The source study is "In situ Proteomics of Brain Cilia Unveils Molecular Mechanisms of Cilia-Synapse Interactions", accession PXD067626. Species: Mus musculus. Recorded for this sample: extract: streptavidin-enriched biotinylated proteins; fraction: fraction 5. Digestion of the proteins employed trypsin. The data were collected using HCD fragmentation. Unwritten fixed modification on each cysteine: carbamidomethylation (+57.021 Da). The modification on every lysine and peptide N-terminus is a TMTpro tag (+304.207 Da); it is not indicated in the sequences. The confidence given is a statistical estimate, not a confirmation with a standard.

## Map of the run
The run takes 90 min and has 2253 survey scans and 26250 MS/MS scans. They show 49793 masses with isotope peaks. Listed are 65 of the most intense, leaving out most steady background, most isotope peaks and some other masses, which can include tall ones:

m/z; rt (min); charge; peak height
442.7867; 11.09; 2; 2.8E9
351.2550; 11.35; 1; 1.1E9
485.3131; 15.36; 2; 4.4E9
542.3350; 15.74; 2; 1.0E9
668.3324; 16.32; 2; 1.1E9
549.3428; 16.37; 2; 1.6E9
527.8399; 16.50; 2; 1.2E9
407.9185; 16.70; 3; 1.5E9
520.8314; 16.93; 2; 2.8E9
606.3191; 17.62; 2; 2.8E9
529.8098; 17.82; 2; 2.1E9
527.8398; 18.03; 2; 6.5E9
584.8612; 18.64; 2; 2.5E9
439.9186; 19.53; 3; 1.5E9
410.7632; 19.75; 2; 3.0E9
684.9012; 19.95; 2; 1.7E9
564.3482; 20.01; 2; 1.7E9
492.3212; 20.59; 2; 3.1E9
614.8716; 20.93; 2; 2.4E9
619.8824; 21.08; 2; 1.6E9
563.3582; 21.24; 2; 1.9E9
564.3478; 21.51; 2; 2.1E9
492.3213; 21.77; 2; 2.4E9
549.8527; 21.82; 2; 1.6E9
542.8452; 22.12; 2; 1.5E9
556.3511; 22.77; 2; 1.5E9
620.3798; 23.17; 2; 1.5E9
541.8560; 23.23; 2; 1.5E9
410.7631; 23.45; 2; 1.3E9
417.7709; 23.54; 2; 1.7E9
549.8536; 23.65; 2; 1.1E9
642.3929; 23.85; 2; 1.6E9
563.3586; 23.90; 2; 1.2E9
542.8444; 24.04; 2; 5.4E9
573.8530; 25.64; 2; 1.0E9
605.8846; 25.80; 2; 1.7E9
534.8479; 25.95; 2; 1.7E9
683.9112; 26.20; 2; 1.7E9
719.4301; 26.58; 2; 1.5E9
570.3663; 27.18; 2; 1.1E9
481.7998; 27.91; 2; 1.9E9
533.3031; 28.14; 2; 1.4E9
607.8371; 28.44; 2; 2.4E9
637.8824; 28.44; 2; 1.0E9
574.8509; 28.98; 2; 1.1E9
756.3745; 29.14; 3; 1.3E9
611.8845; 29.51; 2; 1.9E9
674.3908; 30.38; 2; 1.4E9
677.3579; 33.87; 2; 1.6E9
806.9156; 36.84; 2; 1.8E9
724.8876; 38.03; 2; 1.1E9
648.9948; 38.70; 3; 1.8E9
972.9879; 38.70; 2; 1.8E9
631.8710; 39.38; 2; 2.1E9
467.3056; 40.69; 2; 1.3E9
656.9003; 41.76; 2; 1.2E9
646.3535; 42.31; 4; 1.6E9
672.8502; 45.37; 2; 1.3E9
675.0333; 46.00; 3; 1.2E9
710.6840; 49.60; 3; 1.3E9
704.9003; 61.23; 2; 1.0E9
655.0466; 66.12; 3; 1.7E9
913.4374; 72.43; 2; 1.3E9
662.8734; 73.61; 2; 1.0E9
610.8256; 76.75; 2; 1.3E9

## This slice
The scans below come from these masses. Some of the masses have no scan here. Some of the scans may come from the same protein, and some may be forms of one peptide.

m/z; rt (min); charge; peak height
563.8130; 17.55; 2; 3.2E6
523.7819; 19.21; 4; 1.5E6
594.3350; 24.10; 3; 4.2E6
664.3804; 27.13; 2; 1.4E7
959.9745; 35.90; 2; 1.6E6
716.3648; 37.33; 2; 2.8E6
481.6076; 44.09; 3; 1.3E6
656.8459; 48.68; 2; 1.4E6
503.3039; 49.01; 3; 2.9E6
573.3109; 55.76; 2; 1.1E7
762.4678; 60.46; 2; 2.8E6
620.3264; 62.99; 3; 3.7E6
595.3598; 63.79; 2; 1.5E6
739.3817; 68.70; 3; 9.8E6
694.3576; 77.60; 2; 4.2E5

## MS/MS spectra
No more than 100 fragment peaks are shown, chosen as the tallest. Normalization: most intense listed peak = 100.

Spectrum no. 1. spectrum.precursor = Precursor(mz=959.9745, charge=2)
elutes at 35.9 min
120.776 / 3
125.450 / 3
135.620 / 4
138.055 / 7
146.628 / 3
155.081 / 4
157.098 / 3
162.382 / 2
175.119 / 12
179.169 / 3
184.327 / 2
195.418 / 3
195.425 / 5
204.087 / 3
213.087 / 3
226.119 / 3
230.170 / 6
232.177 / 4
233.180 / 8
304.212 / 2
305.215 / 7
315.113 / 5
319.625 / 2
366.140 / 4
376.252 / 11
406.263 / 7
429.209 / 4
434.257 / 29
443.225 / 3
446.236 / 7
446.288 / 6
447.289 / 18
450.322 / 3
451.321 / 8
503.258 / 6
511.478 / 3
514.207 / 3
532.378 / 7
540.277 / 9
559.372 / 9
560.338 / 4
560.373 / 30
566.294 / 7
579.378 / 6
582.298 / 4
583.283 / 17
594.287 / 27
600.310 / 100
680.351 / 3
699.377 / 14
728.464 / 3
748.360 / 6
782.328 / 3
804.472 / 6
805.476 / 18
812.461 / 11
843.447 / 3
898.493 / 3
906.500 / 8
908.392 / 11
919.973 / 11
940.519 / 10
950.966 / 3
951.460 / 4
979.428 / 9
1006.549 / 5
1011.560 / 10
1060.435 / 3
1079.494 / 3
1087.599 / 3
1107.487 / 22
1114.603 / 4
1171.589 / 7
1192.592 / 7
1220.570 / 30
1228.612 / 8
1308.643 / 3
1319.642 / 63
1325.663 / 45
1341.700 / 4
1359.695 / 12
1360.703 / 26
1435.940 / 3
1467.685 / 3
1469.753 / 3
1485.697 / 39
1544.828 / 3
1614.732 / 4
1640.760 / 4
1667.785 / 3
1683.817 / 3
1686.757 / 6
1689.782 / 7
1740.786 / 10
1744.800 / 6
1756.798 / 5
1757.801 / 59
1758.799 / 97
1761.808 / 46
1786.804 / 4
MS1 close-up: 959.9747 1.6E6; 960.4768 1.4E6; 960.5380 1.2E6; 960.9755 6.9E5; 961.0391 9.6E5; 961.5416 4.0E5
Ions assigned: y1 (175.119); y4 (446.236); y5 (503.258); y6 (600.310); y7 (699.377); y8 (812.461); y9 (940.519); y10 (1011.560); y11 (1171.589); y12 (1228.612); y13 (1325.663); y14 (1485.697); b1 (434.257); b2 (594.287); b4 (748.360); b5 (908.392); b6 (979.428); b7 (1107.487); b8 (1220.570); b9 (1319.642); y4-NH3 (429.209); y6-H2O (582.298); y6-NH3 (583.283); y13-NH3 (1308.643); y14-H2O (1467.685); b13-NH3 (1640.760); a1 (406.263); a2 (566.294); a7 (1079.494); precursor-H2O(2+) (950.966); precursor-NH3(2+) (951.460); int PG (155.081); int CPG (315.113); int PGCAQ (514.207); cleaved tag (305.215)
Candidate peptides: {"ECPGCAQLVPGPSSR": "very strong"}
From: NMDA receptor synaptonuclear signaling and neuronal migration factor (Nsmf, Q99NF2)

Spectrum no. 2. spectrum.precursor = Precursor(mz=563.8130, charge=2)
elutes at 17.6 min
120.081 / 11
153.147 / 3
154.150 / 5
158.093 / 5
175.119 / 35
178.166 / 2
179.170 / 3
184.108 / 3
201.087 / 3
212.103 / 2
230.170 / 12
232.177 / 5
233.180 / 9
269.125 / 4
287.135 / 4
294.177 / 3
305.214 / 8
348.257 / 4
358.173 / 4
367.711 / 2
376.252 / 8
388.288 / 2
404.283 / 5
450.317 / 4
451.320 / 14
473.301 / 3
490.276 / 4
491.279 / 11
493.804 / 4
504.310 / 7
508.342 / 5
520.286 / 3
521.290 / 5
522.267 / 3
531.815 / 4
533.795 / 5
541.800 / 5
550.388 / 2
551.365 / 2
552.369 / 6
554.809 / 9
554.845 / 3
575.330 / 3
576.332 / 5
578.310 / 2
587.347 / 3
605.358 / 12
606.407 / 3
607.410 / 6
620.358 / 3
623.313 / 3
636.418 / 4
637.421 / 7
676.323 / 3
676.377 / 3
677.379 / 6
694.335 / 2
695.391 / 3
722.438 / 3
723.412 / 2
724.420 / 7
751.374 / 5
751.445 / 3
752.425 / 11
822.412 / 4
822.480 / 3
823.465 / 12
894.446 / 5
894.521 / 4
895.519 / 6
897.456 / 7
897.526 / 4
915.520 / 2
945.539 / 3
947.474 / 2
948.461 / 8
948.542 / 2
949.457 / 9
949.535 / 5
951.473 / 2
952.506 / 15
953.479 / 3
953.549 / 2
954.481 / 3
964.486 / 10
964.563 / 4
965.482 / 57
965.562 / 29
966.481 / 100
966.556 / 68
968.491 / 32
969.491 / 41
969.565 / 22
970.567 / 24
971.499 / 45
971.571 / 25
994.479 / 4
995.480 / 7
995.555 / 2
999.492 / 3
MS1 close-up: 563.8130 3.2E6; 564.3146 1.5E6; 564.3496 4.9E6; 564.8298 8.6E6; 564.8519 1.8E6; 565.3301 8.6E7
Ions assigned: y1 (175.119); y4 (522.267); y5 (623.313); y6 (751.374); b1 (376.252); b2 (504.310); b3 (605.358); b4 (752.425); b5 (823.465); b6 (952.506); y1-NH3 (158.093); y2-NH3 (287.135); y3-NH3 (358.173); b3-H2O (587.347); a1 (348.257); precursor-H2O(2+) (554.809); immonium F (120.081); cleaved tag (305.214)
Candidate peptides: {"AQTFAER": "very strong"}
From: NMDA receptor synaptonuclear signaling and neuronal migration factor (Nsmf, Q99NF2)

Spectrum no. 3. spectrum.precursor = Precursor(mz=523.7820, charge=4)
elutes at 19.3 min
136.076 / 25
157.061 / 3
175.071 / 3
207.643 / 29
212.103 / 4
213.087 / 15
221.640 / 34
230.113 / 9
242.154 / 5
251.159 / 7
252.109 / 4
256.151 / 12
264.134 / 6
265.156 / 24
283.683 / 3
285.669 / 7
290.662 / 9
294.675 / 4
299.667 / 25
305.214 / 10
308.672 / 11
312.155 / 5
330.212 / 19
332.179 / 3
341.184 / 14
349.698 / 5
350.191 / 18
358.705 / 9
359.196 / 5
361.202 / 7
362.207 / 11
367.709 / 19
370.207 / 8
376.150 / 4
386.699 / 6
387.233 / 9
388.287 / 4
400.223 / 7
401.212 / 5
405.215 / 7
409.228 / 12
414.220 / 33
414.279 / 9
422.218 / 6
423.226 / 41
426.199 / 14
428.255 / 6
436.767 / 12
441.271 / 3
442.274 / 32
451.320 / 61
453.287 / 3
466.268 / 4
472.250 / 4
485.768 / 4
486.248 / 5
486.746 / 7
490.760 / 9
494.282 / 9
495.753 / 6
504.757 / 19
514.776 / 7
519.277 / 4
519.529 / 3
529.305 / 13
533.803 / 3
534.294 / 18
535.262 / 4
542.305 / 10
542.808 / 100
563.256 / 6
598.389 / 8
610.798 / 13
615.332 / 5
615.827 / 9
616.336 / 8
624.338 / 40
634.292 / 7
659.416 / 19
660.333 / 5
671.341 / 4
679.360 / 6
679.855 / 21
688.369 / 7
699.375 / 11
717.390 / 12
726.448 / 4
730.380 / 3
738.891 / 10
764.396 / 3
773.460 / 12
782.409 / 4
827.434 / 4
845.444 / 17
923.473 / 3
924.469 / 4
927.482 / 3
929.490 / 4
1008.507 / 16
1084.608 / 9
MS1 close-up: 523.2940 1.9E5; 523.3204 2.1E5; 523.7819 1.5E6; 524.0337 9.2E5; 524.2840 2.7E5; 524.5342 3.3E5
Ions assigned: y1 (451.320); y3 (659.416); y3(2+) (330.212); y4 (773.460); y4(2+) (387.233); y5(2+) (436.767); y6(2+) (494.282); y7 (1084.608); y7(2+) (542.808); y7(3+) (362.207); y8(2+) (624.338); y9(2+) (688.369); y10(2+) (738.891); y11(2+) (782.409); b1 (442.274); b1(2+) (221.640); b2 (529.305); b2(2+) (265.156); b3 (616.336); b3(2+) (308.672); b4 (717.390); b4(2+) (359.196); b5 (845.444); b5(2+) (423.226); b6 (1008.507); b6(2+) (504.757); b8(2+) (610.798); b9(2+) (660.333); y5-NH3(2+) (428.255); y6-NH3(2+) (485.768); y7-H2O(2+) (533.803); y7-NH3(2+) (534.294); y8-H2O(2+) (615.332); y8-NH3(2+) (615.827); y9-H2O(2+) (679.360); y9-NH3(2+) (679.855); y10-NH3(2+) (730.380); b2-H2O(2+) (256.151); b3-H2O(2+) (299.667); b4-H2O (699.375); b4-H2O(2+) (350.191); b5-H2O (827.434); b5-H2O(2+) (414.220); b6-H2O(2+) (495.753); a1 (414.279); precursor-H2O(4+) (519.277); precursor-NH3(4+) (519.529); int SS-H2O (157.061); int SS (175.071); int TQ-H2O (212.103); int PD (213.087); int TQ (230.113); int NH (252.109); int PDV (312.155); int YPD (376.150); int VNHA (422.218); int PDVN (426.199); int PDVNH (563.256); int PDVNHA (634.292); immonium Y (136.076); cleaved tag (305.214)
Candidate peptides: {"HSSTQYPDVNHAK": "very strong"}
From: Malate dehydrogenase, cytoplasmic (Mdh1, P14152)

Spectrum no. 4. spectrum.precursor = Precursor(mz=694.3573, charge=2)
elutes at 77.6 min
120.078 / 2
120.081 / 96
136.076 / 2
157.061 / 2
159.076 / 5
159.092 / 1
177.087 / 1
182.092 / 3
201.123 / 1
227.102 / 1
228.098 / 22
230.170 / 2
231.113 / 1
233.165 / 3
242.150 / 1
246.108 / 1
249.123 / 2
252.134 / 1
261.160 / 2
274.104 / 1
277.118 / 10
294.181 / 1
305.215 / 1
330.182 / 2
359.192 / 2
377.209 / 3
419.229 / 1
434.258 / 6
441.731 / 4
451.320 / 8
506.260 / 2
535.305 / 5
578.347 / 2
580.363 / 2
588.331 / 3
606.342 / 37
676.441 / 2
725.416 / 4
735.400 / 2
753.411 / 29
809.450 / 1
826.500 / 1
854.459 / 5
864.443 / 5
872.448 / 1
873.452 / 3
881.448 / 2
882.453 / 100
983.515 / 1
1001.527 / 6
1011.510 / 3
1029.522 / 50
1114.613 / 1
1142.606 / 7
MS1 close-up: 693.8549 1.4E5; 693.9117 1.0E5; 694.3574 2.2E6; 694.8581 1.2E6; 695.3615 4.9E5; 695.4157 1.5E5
Ions assigned: y2 (177.087); y3 (246.108); y4 (359.192); y5 (506.260); b1 (434.258); b2 (535.305); b3 (606.342); b4 (753.411); b5 (882.453); b6 (1029.522); b7 (1142.606); y2-H2O (159.076); y3-H2O (228.098); b3-H2O (588.331); b4-H2O (735.400); b5-H2O (864.443); b6-H2O (1011.510); a3 (578.347); a4 (725.416); a5 (854.459); a6 (1001.527); a7 (1114.613); int S(-18.01)S (157.061); int FL-CO (233.165); int FE-CO (249.123); int FL (261.160); int FE (277.118); int FLS(-18.01) (330.182); immonium F (120.081); cleaved tag (305.215)
Candidate peptides: {"ETAFEFLS(-18.01)SA": "weak", "ETAFEFLSS(-18.01)A": "very weak"}
From: Malate dehydrogenase, cytoplasmic (Mdh1, P14152)

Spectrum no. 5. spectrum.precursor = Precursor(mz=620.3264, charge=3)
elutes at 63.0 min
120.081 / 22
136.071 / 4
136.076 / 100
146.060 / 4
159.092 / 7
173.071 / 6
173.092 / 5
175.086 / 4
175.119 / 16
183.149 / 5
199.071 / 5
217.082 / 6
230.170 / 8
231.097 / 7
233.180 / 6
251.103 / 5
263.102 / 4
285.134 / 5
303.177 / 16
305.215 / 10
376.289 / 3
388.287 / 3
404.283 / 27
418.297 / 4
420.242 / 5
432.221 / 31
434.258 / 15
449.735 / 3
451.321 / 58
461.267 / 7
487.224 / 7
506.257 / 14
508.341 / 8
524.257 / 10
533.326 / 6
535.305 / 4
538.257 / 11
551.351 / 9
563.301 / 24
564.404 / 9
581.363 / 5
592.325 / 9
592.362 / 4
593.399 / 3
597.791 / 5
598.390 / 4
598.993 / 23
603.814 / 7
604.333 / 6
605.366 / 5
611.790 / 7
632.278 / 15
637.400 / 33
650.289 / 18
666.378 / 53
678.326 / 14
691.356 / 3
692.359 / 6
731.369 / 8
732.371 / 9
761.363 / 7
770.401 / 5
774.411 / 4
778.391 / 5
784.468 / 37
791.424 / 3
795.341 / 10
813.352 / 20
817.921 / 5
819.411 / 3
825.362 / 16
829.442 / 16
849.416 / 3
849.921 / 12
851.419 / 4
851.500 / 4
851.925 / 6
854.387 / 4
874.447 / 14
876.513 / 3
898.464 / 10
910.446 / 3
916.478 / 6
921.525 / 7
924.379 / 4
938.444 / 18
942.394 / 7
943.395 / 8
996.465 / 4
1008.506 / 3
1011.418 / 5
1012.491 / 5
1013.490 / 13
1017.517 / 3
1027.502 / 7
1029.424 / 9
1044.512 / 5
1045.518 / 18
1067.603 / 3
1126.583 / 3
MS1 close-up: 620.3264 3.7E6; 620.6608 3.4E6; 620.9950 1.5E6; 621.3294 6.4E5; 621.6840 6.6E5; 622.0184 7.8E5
Ions assigned: y1 (451.321); y2 (637.400); y3 (784.468); y4 (921.525); y4(2+) (461.267); b1 (434.258); b2 (563.301); b3 (678.326); b4 (825.362); b5 (938.444); b6(2+) (538.257); b7(2+) (611.790); b4-CH4SO (761.363); b5-CH4SO (874.447); a2 (535.305); a5 (910.446); precursor-CH4SO(3+) (598.993); immonium F (120.081); immonium W (159.092); cleaved tag (305.215)
Candidate peptides: {"EEDM(+15.99)IHFWK": "very strong"}
From: NMDA receptor synaptonuclear signaling and neuronal migration factor (Nsmf, Q99NF2)

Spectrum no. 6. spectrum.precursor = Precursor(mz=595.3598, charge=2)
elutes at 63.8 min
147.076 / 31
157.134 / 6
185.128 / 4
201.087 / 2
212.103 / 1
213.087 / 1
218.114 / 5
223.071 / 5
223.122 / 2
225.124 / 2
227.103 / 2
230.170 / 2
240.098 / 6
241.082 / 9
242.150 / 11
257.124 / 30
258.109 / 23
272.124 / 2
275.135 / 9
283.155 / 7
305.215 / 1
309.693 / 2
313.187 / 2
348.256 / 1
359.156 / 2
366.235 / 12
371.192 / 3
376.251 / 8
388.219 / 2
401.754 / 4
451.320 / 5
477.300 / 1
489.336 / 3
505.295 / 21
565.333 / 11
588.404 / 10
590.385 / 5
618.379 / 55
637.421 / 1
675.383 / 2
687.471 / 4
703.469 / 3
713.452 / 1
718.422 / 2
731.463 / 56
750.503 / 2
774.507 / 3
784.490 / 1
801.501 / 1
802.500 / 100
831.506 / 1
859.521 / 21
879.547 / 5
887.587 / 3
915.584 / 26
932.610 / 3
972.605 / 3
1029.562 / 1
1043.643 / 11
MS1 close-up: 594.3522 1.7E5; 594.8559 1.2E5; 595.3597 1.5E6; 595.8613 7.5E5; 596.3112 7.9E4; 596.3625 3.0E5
Ions assigned: y1 (147.076); y2 (275.135); y3 (388.219); b1 (376.251); b2 (505.295); b3 (618.379); b4 (731.463); b5 (802.500); b6 (915.584); b7 (1043.643); y2-H2O (257.124); y2-NH3 (258.109); y3-NH3 (371.192); b4-H2O (713.452); b5-H2O (784.490); a1 (348.256); a2 (477.300); a3 (590.385); a4 (703.469); a5 (774.507); a6 (887.587); int LA-CO (157.134); int LA (185.128); int LQ (242.150); int ALQ (313.187); cleaved tag (305.215)
Candidate peptides: {"AEILALQQ": "very strong"}
From: Citron Rho-interacting kinase (Cit, P49025)

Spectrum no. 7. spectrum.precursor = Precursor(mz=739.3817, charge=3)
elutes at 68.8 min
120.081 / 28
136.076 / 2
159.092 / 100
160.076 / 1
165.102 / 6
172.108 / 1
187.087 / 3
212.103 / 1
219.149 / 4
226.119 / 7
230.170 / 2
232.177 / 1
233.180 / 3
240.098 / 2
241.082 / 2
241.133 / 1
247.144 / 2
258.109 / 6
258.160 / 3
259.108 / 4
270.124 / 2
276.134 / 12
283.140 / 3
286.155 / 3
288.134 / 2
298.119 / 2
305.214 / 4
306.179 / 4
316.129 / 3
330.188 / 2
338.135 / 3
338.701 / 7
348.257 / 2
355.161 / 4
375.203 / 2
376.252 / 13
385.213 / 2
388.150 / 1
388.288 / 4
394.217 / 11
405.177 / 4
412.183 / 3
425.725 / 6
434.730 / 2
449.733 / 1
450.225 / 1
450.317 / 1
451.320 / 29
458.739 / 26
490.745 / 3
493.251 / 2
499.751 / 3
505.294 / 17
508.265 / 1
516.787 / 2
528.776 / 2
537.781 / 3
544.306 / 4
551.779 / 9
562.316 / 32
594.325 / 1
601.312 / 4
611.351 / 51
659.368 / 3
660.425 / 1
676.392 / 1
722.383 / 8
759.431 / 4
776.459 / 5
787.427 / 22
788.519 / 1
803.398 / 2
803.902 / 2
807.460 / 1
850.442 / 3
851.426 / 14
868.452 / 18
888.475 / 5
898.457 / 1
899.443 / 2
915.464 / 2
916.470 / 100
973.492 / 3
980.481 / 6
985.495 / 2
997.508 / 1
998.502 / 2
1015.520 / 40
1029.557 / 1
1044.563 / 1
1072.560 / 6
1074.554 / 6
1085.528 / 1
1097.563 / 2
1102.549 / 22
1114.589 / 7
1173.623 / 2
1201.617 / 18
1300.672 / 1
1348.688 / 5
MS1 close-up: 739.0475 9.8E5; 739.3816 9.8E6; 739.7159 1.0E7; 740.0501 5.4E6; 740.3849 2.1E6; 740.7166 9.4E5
Ions assigned: y1 (451.320); y2 (611.351); y2(2+) (306.179); y4 (868.452); y4(2+) (434.730); y5 (1015.520); y5(2+) (508.265); y6 (1114.589); y7 (1300.672); b1 (376.252); b2 (505.294); b3 (562.316); b4 (659.368); b5 (787.427); b6 (916.470); b7 (1102.549); b8 (1201.617); b9 (1348.688); y2-NH3 (594.325); y3-H2O (722.383); y4-H2O (850.442); y4-NH3 (851.426); y4-H2O(2+) (425.725); y5-H2O (997.508); y5-NH3 (998.502); y5-NH3(2+) (499.751); y6-NH3 (1097.563); b3-H2O (544.306); b6-H2O (898.457); b6-NH3 (899.443); b7-NH3 (1085.528); a1 (348.257); a5 (759.431); a6 (888.475); a7 (1074.554); a8 (1173.623); int VF-CO (219.149); int PQ (226.119); int QE-H2O (240.098); int VF (247.144); int QE (258.109); int WV-CO (258.160); int FQ (276.134); int GPQ (283.140); int WV (286.155); int EW-CO (288.134); int EW-H2O (298.119); int EW (316.129); int PQE (355.161); int VFQ (375.203); int FQE (405.177); int EGPQ (412.183); immonium F (120.081); immonium W (159.092); cleaved tag (305.214)
Candidate peptides: {"AEGPQEWVFQECK": "very strong"}
From: Insulin-degrading enzyme (Ide, Q9JHR7)

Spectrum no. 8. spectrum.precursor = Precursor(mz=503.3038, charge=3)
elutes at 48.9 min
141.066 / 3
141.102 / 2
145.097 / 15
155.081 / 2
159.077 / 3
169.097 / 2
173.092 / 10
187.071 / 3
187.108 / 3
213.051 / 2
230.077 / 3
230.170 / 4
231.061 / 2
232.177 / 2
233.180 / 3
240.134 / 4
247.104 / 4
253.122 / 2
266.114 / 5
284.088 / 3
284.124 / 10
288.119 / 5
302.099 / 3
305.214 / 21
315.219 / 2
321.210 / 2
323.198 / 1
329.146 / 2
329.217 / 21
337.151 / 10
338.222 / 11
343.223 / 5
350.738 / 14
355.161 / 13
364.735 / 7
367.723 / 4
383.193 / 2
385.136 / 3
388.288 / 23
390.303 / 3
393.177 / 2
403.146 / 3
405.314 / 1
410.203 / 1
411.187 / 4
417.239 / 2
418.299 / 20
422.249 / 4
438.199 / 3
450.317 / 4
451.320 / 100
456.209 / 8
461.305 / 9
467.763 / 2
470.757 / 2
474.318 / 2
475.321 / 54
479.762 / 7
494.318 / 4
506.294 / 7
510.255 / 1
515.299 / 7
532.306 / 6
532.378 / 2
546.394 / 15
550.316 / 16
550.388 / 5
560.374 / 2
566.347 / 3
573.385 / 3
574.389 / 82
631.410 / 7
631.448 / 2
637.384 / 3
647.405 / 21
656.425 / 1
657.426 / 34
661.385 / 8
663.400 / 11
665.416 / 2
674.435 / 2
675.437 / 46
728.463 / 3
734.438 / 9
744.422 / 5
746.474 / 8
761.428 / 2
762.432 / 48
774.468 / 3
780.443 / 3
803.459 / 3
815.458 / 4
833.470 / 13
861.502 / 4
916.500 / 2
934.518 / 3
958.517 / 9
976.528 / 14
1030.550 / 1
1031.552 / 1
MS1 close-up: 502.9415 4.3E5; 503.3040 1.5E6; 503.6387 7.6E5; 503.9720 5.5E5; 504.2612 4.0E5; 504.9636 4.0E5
Ions assigned: y1 (451.320); y2 (550.388); y3 (647.405); y4 (762.432); y5 (833.470); y5(2+) (417.239); y6 (934.518); y6(2+) (467.763); b1 (418.299); b2 (475.321); b3 (574.389); b4 (675.437); b5 (746.474); b6 (861.502); b7 (958.517); y2-H2O (532.378); y4-H2O (744.422); y5-H2O (815.458); y6-H2O (916.500); b4-H2O (657.426); b5-H2O (728.463); a1 (390.303); a3 (546.394); int TA-CO (145.097); int TA-H2O (155.081); int AD-CO (159.077); int TA (173.092); int AD (187.071); int DD(-18.01) (213.051); int ADD(-18.01) (284.088); int TAD (288.119); int TADD(-18.01) (385.136); cleaved tag (305.214)
Candidate peptides: {"LGVTADD(-18.01)VK": "moderate", "LGVTAD(-18.01)DVK": "very weak"}
From: Malate dehydrogenase, cytoplasmic (Mdh1, P14152)

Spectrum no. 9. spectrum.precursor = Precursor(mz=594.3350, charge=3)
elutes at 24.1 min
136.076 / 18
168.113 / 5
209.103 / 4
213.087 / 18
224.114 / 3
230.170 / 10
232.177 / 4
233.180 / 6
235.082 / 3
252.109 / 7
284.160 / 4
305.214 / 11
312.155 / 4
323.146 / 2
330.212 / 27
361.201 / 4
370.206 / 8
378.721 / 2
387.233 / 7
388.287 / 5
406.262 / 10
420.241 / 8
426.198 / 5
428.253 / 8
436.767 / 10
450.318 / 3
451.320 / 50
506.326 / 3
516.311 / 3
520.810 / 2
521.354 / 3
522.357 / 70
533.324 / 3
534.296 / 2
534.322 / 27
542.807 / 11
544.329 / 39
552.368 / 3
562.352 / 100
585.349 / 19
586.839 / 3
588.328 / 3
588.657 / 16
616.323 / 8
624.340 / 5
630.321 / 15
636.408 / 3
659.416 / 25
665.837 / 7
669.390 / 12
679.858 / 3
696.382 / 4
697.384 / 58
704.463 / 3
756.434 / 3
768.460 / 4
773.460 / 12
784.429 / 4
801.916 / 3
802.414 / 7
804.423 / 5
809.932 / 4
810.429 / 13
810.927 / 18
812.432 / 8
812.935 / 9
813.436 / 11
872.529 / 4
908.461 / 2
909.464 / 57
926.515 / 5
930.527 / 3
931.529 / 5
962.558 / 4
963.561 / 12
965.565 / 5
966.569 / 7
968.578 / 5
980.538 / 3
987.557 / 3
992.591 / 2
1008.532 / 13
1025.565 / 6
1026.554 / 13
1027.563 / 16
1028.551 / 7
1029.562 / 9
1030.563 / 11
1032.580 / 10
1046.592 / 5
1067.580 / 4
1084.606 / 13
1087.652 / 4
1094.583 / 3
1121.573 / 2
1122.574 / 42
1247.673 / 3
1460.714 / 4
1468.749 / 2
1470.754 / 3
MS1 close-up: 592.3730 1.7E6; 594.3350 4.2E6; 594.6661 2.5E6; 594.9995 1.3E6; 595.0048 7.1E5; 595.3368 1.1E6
Relative to scan 3, this peptide measures about 311.12 Da lighter. Shared peaks include that scan's y3, y3(2+), y4, y4(2+), y5(2+), y7, y7(2+) and y8(2+). Shifted by that mass: scan 3's b5 to 534.322 (b2 here), b6 to 697.384 (b3 here).
Ions assigned: y1 (451.320); y2 (522.357); y3 (659.416); y3(2+) (330.212); y4 (773.460); y4(2+) (387.233); y5 (872.529); y5(2+) (436.767); y6 (987.557); y7 (1084.606); y7(2+) (542.807); y8 (1247.673); y8(2+) (624.340); b1 (406.262); b2 (534.322); b3 (697.384); b5 (909.464); b6 (1008.532); b7 (1122.574); b8(2+) (630.321); b9(2+) (665.837); y4-NH3 (756.434); y4-NH3(2+) (378.721); y5-NH3(2+) (428.253); y7-NH3 (1067.580); y7-NH3(2+) (534.296); y9-NH3(2+) (679.858); b2-H2O (516.311); a2 (506.326); a3 (669.390); a6 (980.538); a7 (1094.583); precursor-H2O(3+) (588.328); precursor-NH3(3+) (588.657); int HA (209.103); int PD (213.087); int NH-CO (224.114); int NH (252.109); int PDV (312.155); int NHA (323.146); int PDVN (426.198); immonium Y (136.076); cleaved tag (305.214)
Candidate peptides: {"TQYPDVNHAK": "very strong"}
From: Malate dehydrogenase, cytoplasmic (Mdh1, P14152)

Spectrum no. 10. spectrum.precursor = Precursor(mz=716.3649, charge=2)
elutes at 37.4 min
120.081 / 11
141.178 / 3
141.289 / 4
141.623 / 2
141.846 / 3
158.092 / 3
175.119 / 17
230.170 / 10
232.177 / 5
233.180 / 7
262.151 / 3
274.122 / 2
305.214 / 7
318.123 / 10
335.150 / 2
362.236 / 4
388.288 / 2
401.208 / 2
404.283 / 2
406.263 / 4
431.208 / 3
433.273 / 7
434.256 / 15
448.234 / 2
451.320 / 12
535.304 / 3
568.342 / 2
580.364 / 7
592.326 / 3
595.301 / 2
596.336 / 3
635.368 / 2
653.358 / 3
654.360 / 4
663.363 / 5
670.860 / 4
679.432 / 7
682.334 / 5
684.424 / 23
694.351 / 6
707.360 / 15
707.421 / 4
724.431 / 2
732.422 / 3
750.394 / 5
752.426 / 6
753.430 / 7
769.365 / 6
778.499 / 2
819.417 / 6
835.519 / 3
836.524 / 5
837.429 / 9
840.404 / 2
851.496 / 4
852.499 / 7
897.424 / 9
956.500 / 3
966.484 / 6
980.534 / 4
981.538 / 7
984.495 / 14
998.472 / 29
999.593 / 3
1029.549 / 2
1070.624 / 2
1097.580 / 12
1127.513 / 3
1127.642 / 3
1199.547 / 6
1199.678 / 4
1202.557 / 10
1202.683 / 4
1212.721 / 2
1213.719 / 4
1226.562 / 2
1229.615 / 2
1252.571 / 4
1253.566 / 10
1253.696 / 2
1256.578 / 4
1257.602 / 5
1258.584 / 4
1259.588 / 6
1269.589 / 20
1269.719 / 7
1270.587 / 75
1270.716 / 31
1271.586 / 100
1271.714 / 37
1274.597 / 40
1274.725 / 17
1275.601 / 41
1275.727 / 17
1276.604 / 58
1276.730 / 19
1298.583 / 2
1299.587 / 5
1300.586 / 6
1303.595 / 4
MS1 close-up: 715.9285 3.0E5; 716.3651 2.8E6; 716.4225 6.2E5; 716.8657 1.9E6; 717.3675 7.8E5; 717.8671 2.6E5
Ions assigned: y1 (175.119); y2 (335.150); y3 (448.234); y4 (595.301); y5 (682.334); y6 (769.365); y7 (840.404); y8 (897.424); y9 (998.472); b1 (434.256); b2 (535.304); b3 (592.326); b4 (663.363); b5 (750.394); b6 (837.429); b7 (984.495); b8 (1097.580); b9 (1257.602); y1-NH3 (158.092); y2-NH3 (318.123); y3-NH3 (431.208); b6-H2O (819.417); b7-H2O (966.484); a1 (406.263); a4 (635.368); a7 (956.500); a9 (1229.615); precursor-H2O(2+) (707.360); immonium F (120.081); cleaved tag (305.214)
Candidate peptides: {"ETGASSFLCR": "very strong"}
From: Tripeptidyl-peptidase 2 (Tpp2, Q64514)
Likely interfering peptide: GAYGVVEK, charge 2, m/z 715.93; its peaks: b2 (433.273); y1 (451.320); y2 (580.364); b3 (596.336); b4 (653.358); y3 (679.432); b5 (752.426); y4 (778.499); y5 (835.519); b6 (851.496); b7 (980.534)

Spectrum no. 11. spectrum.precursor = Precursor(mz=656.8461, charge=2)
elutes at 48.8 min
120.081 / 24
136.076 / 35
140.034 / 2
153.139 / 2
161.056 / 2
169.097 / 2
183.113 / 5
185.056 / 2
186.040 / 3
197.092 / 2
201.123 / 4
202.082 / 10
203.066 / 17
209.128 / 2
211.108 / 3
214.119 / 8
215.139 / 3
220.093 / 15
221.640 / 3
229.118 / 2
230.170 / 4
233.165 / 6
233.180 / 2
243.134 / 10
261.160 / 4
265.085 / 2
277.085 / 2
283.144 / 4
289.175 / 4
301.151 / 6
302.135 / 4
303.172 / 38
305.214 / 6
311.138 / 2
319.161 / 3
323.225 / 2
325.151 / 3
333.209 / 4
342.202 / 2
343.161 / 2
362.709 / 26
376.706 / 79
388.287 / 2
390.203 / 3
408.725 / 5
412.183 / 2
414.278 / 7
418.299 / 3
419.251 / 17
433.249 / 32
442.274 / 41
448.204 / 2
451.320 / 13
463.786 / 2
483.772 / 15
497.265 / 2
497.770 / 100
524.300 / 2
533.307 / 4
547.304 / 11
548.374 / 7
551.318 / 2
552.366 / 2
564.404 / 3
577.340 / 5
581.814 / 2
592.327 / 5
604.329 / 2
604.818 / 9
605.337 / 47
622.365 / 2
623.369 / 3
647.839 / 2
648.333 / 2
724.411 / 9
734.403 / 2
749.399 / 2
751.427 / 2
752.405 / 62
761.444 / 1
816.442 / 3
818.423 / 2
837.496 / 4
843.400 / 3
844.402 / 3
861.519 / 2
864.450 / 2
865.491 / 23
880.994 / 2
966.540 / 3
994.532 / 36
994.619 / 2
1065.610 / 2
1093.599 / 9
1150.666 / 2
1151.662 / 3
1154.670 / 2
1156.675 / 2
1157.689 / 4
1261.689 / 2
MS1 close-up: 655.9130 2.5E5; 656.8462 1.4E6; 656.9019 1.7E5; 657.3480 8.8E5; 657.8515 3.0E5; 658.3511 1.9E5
Ions assigned: no ion series assigned
Candidate peptides: no confident match

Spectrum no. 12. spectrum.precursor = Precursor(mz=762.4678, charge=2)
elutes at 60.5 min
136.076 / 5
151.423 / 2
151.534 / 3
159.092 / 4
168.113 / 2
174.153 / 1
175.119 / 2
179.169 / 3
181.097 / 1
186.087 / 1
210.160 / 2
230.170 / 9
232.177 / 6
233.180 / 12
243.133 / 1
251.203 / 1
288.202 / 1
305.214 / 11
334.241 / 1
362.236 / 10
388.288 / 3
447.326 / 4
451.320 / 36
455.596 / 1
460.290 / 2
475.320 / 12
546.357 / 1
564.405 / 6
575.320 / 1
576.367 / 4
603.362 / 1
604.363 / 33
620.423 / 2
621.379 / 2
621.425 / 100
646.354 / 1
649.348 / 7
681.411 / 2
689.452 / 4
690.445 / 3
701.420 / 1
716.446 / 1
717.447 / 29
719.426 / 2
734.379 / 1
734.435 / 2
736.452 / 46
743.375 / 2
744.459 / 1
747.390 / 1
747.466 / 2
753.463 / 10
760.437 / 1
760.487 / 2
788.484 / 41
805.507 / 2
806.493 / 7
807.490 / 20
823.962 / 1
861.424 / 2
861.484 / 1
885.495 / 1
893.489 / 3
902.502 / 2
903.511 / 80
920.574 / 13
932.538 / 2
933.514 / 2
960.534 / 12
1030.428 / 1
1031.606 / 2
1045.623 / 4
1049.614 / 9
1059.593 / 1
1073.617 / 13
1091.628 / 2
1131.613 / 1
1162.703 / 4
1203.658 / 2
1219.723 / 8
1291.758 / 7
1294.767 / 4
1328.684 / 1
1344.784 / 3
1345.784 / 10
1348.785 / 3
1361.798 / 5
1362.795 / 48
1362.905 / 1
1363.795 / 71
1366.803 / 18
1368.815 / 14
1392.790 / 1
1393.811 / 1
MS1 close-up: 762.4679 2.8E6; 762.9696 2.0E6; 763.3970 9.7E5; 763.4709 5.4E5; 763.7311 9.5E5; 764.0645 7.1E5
Ions assigned: y1 (451.320); y2 (564.405); y3 (621.425); y4 (736.452); y5 (807.490); y6 (920.574); y7 (1049.614); y8 (1162.703); b1 (362.236); b2 (475.320); b3 (604.363); b4 (717.447); b5 (788.484); b6 (903.511); b7 (960.534); b8 (1073.617); y4-NH3 (719.426); y7-H2O (1031.606); b6-H2O (885.495); a1 (334.241); a2 (447.326); a3 (576.367); a4 (689.452); a5 (760.487); a7 (932.538); a8 (1045.623); precursor-H2O(2+) (753.463); int LE (243.133); cleaved tag (305.214)
Candidate peptides: {"GLELAN(+0.98)GIK": "very strong"}
From: Insulin-degrading enzyme (Ide, Q9JHR7)

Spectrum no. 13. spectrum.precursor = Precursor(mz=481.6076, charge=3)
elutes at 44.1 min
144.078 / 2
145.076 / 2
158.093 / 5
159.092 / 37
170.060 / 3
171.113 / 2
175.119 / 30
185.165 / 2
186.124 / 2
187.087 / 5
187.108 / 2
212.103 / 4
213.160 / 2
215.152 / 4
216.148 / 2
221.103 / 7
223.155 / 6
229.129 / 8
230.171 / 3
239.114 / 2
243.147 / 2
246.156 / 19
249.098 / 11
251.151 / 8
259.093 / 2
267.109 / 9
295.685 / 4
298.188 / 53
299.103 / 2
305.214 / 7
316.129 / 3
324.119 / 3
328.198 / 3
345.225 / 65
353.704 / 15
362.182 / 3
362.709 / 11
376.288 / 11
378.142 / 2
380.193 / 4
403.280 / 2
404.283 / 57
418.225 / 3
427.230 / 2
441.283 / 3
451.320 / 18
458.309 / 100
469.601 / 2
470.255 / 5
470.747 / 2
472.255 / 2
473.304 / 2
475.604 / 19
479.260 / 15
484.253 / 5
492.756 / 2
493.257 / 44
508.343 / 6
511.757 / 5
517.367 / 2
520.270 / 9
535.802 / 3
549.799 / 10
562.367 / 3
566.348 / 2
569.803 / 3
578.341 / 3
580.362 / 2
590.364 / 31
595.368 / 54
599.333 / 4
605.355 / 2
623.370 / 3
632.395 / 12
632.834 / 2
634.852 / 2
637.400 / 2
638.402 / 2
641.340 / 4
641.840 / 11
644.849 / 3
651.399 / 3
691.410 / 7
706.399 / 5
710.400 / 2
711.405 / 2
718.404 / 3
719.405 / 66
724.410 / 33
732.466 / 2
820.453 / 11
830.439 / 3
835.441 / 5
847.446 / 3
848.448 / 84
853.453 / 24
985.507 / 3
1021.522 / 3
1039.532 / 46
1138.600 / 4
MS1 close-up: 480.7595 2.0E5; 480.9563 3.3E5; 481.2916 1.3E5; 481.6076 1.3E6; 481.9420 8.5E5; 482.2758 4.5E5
Ions assigned: y1 (175.119); y2 (246.156); y3 (345.225); y4 (458.309); y5 (595.368); y5(2+) (298.188); y6 (724.410); y6(2+) (362.709); y7 (853.453); y7(2+) (427.230); y8 (1039.532); y8(2+) (520.270); b1 (404.283); b2 (590.364); b3 (719.405); b4 (848.448); b5 (985.507); b5(2+) (493.257); b6(2+) (549.799); b7(2+) (599.333); b8(2+) (634.852); y1-NH3 (158.093); y2-NH3 (229.129); y3-NH3 (328.198); y4-NH3 (441.283); y5-NH3 (578.341); y6-H2O (706.399); y6-H2O(2+) (353.704); y7-H2O (835.441); y7-H2O(2+) (418.225); y8-H2O (1021.522); y8-NH3(2+) (511.757); b4-H2O (830.439); b5-H2O(2+) (484.253); a1 (376.288); a2 (562.367); a3 (691.410); a4 (820.453); precursor-H2O(3+) (475.604); int VA (171.113); int LV-CO (185.165); int LV (213.160); int HL-CO (223.155); int EH-CO (239.114); int EH-H2O (249.098); int HL (251.151); int EE (259.093); int EH (267.109); int WE (316.129); int EHL-H2O (362.182); int EHL (380.193); int EHLV (479.260); immonium W (159.092); cleaved tag (305.214)
Candidate peptides: {"VWEEHLVAR": "very strong"}
From: Serine/threonine-protein kinase Nek1 (Nek1, P51954)

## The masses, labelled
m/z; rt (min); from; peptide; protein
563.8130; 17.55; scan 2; AQTFAER; Nsmf
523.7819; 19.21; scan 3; HSSTQYPDVNHAK; Mdh1
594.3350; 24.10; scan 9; TQYPDVNHAK; Mdh1
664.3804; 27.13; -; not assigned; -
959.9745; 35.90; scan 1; ECPGCAQLVPGPSSR; Nsmf
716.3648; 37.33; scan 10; ETGASSFLCR; Tpp2
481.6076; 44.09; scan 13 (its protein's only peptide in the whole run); VWEEHLVAR; Nek1 (rests on one peptide)
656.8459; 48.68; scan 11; not assigned; -
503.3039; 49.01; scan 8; LGVTADD(-18.01)VK (site uncertain); Mdh1
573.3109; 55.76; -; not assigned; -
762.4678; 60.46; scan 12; GLELAN(+0.98)GIK; Ide
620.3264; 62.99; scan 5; EEDM(+15.99)IHFWK; Nsmf
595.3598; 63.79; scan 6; AEILALQQ; Cit
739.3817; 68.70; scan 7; AEGPQEWVFQECK; Ide
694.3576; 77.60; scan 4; ETAFEFLS(-18.01)SA (site uncertain); Mdh1

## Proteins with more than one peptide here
- Scans 1, 2 and 5: 3 peptides of NMDA receptor synaptonuclear signaling and neuronal migration factor (Nsmf, Q99NF2). These scans cover residues 168-182, 278-284 and 436-444 of its 532 residues.
- Scans 3, 4, 8 and 9: 4 peptides of Malate dehydrogenase, cytoplasmic (Mdh1, P14152). These scans cover residues 171-179, 187-199 and 325-334 of its 334 residues.
- Scans 7 and 12: 2 peptides of Insulin-degrading enzyme (Ide, Q9JHR7). These scans cover residues 66-74 and 403-415 of its 1019 residues.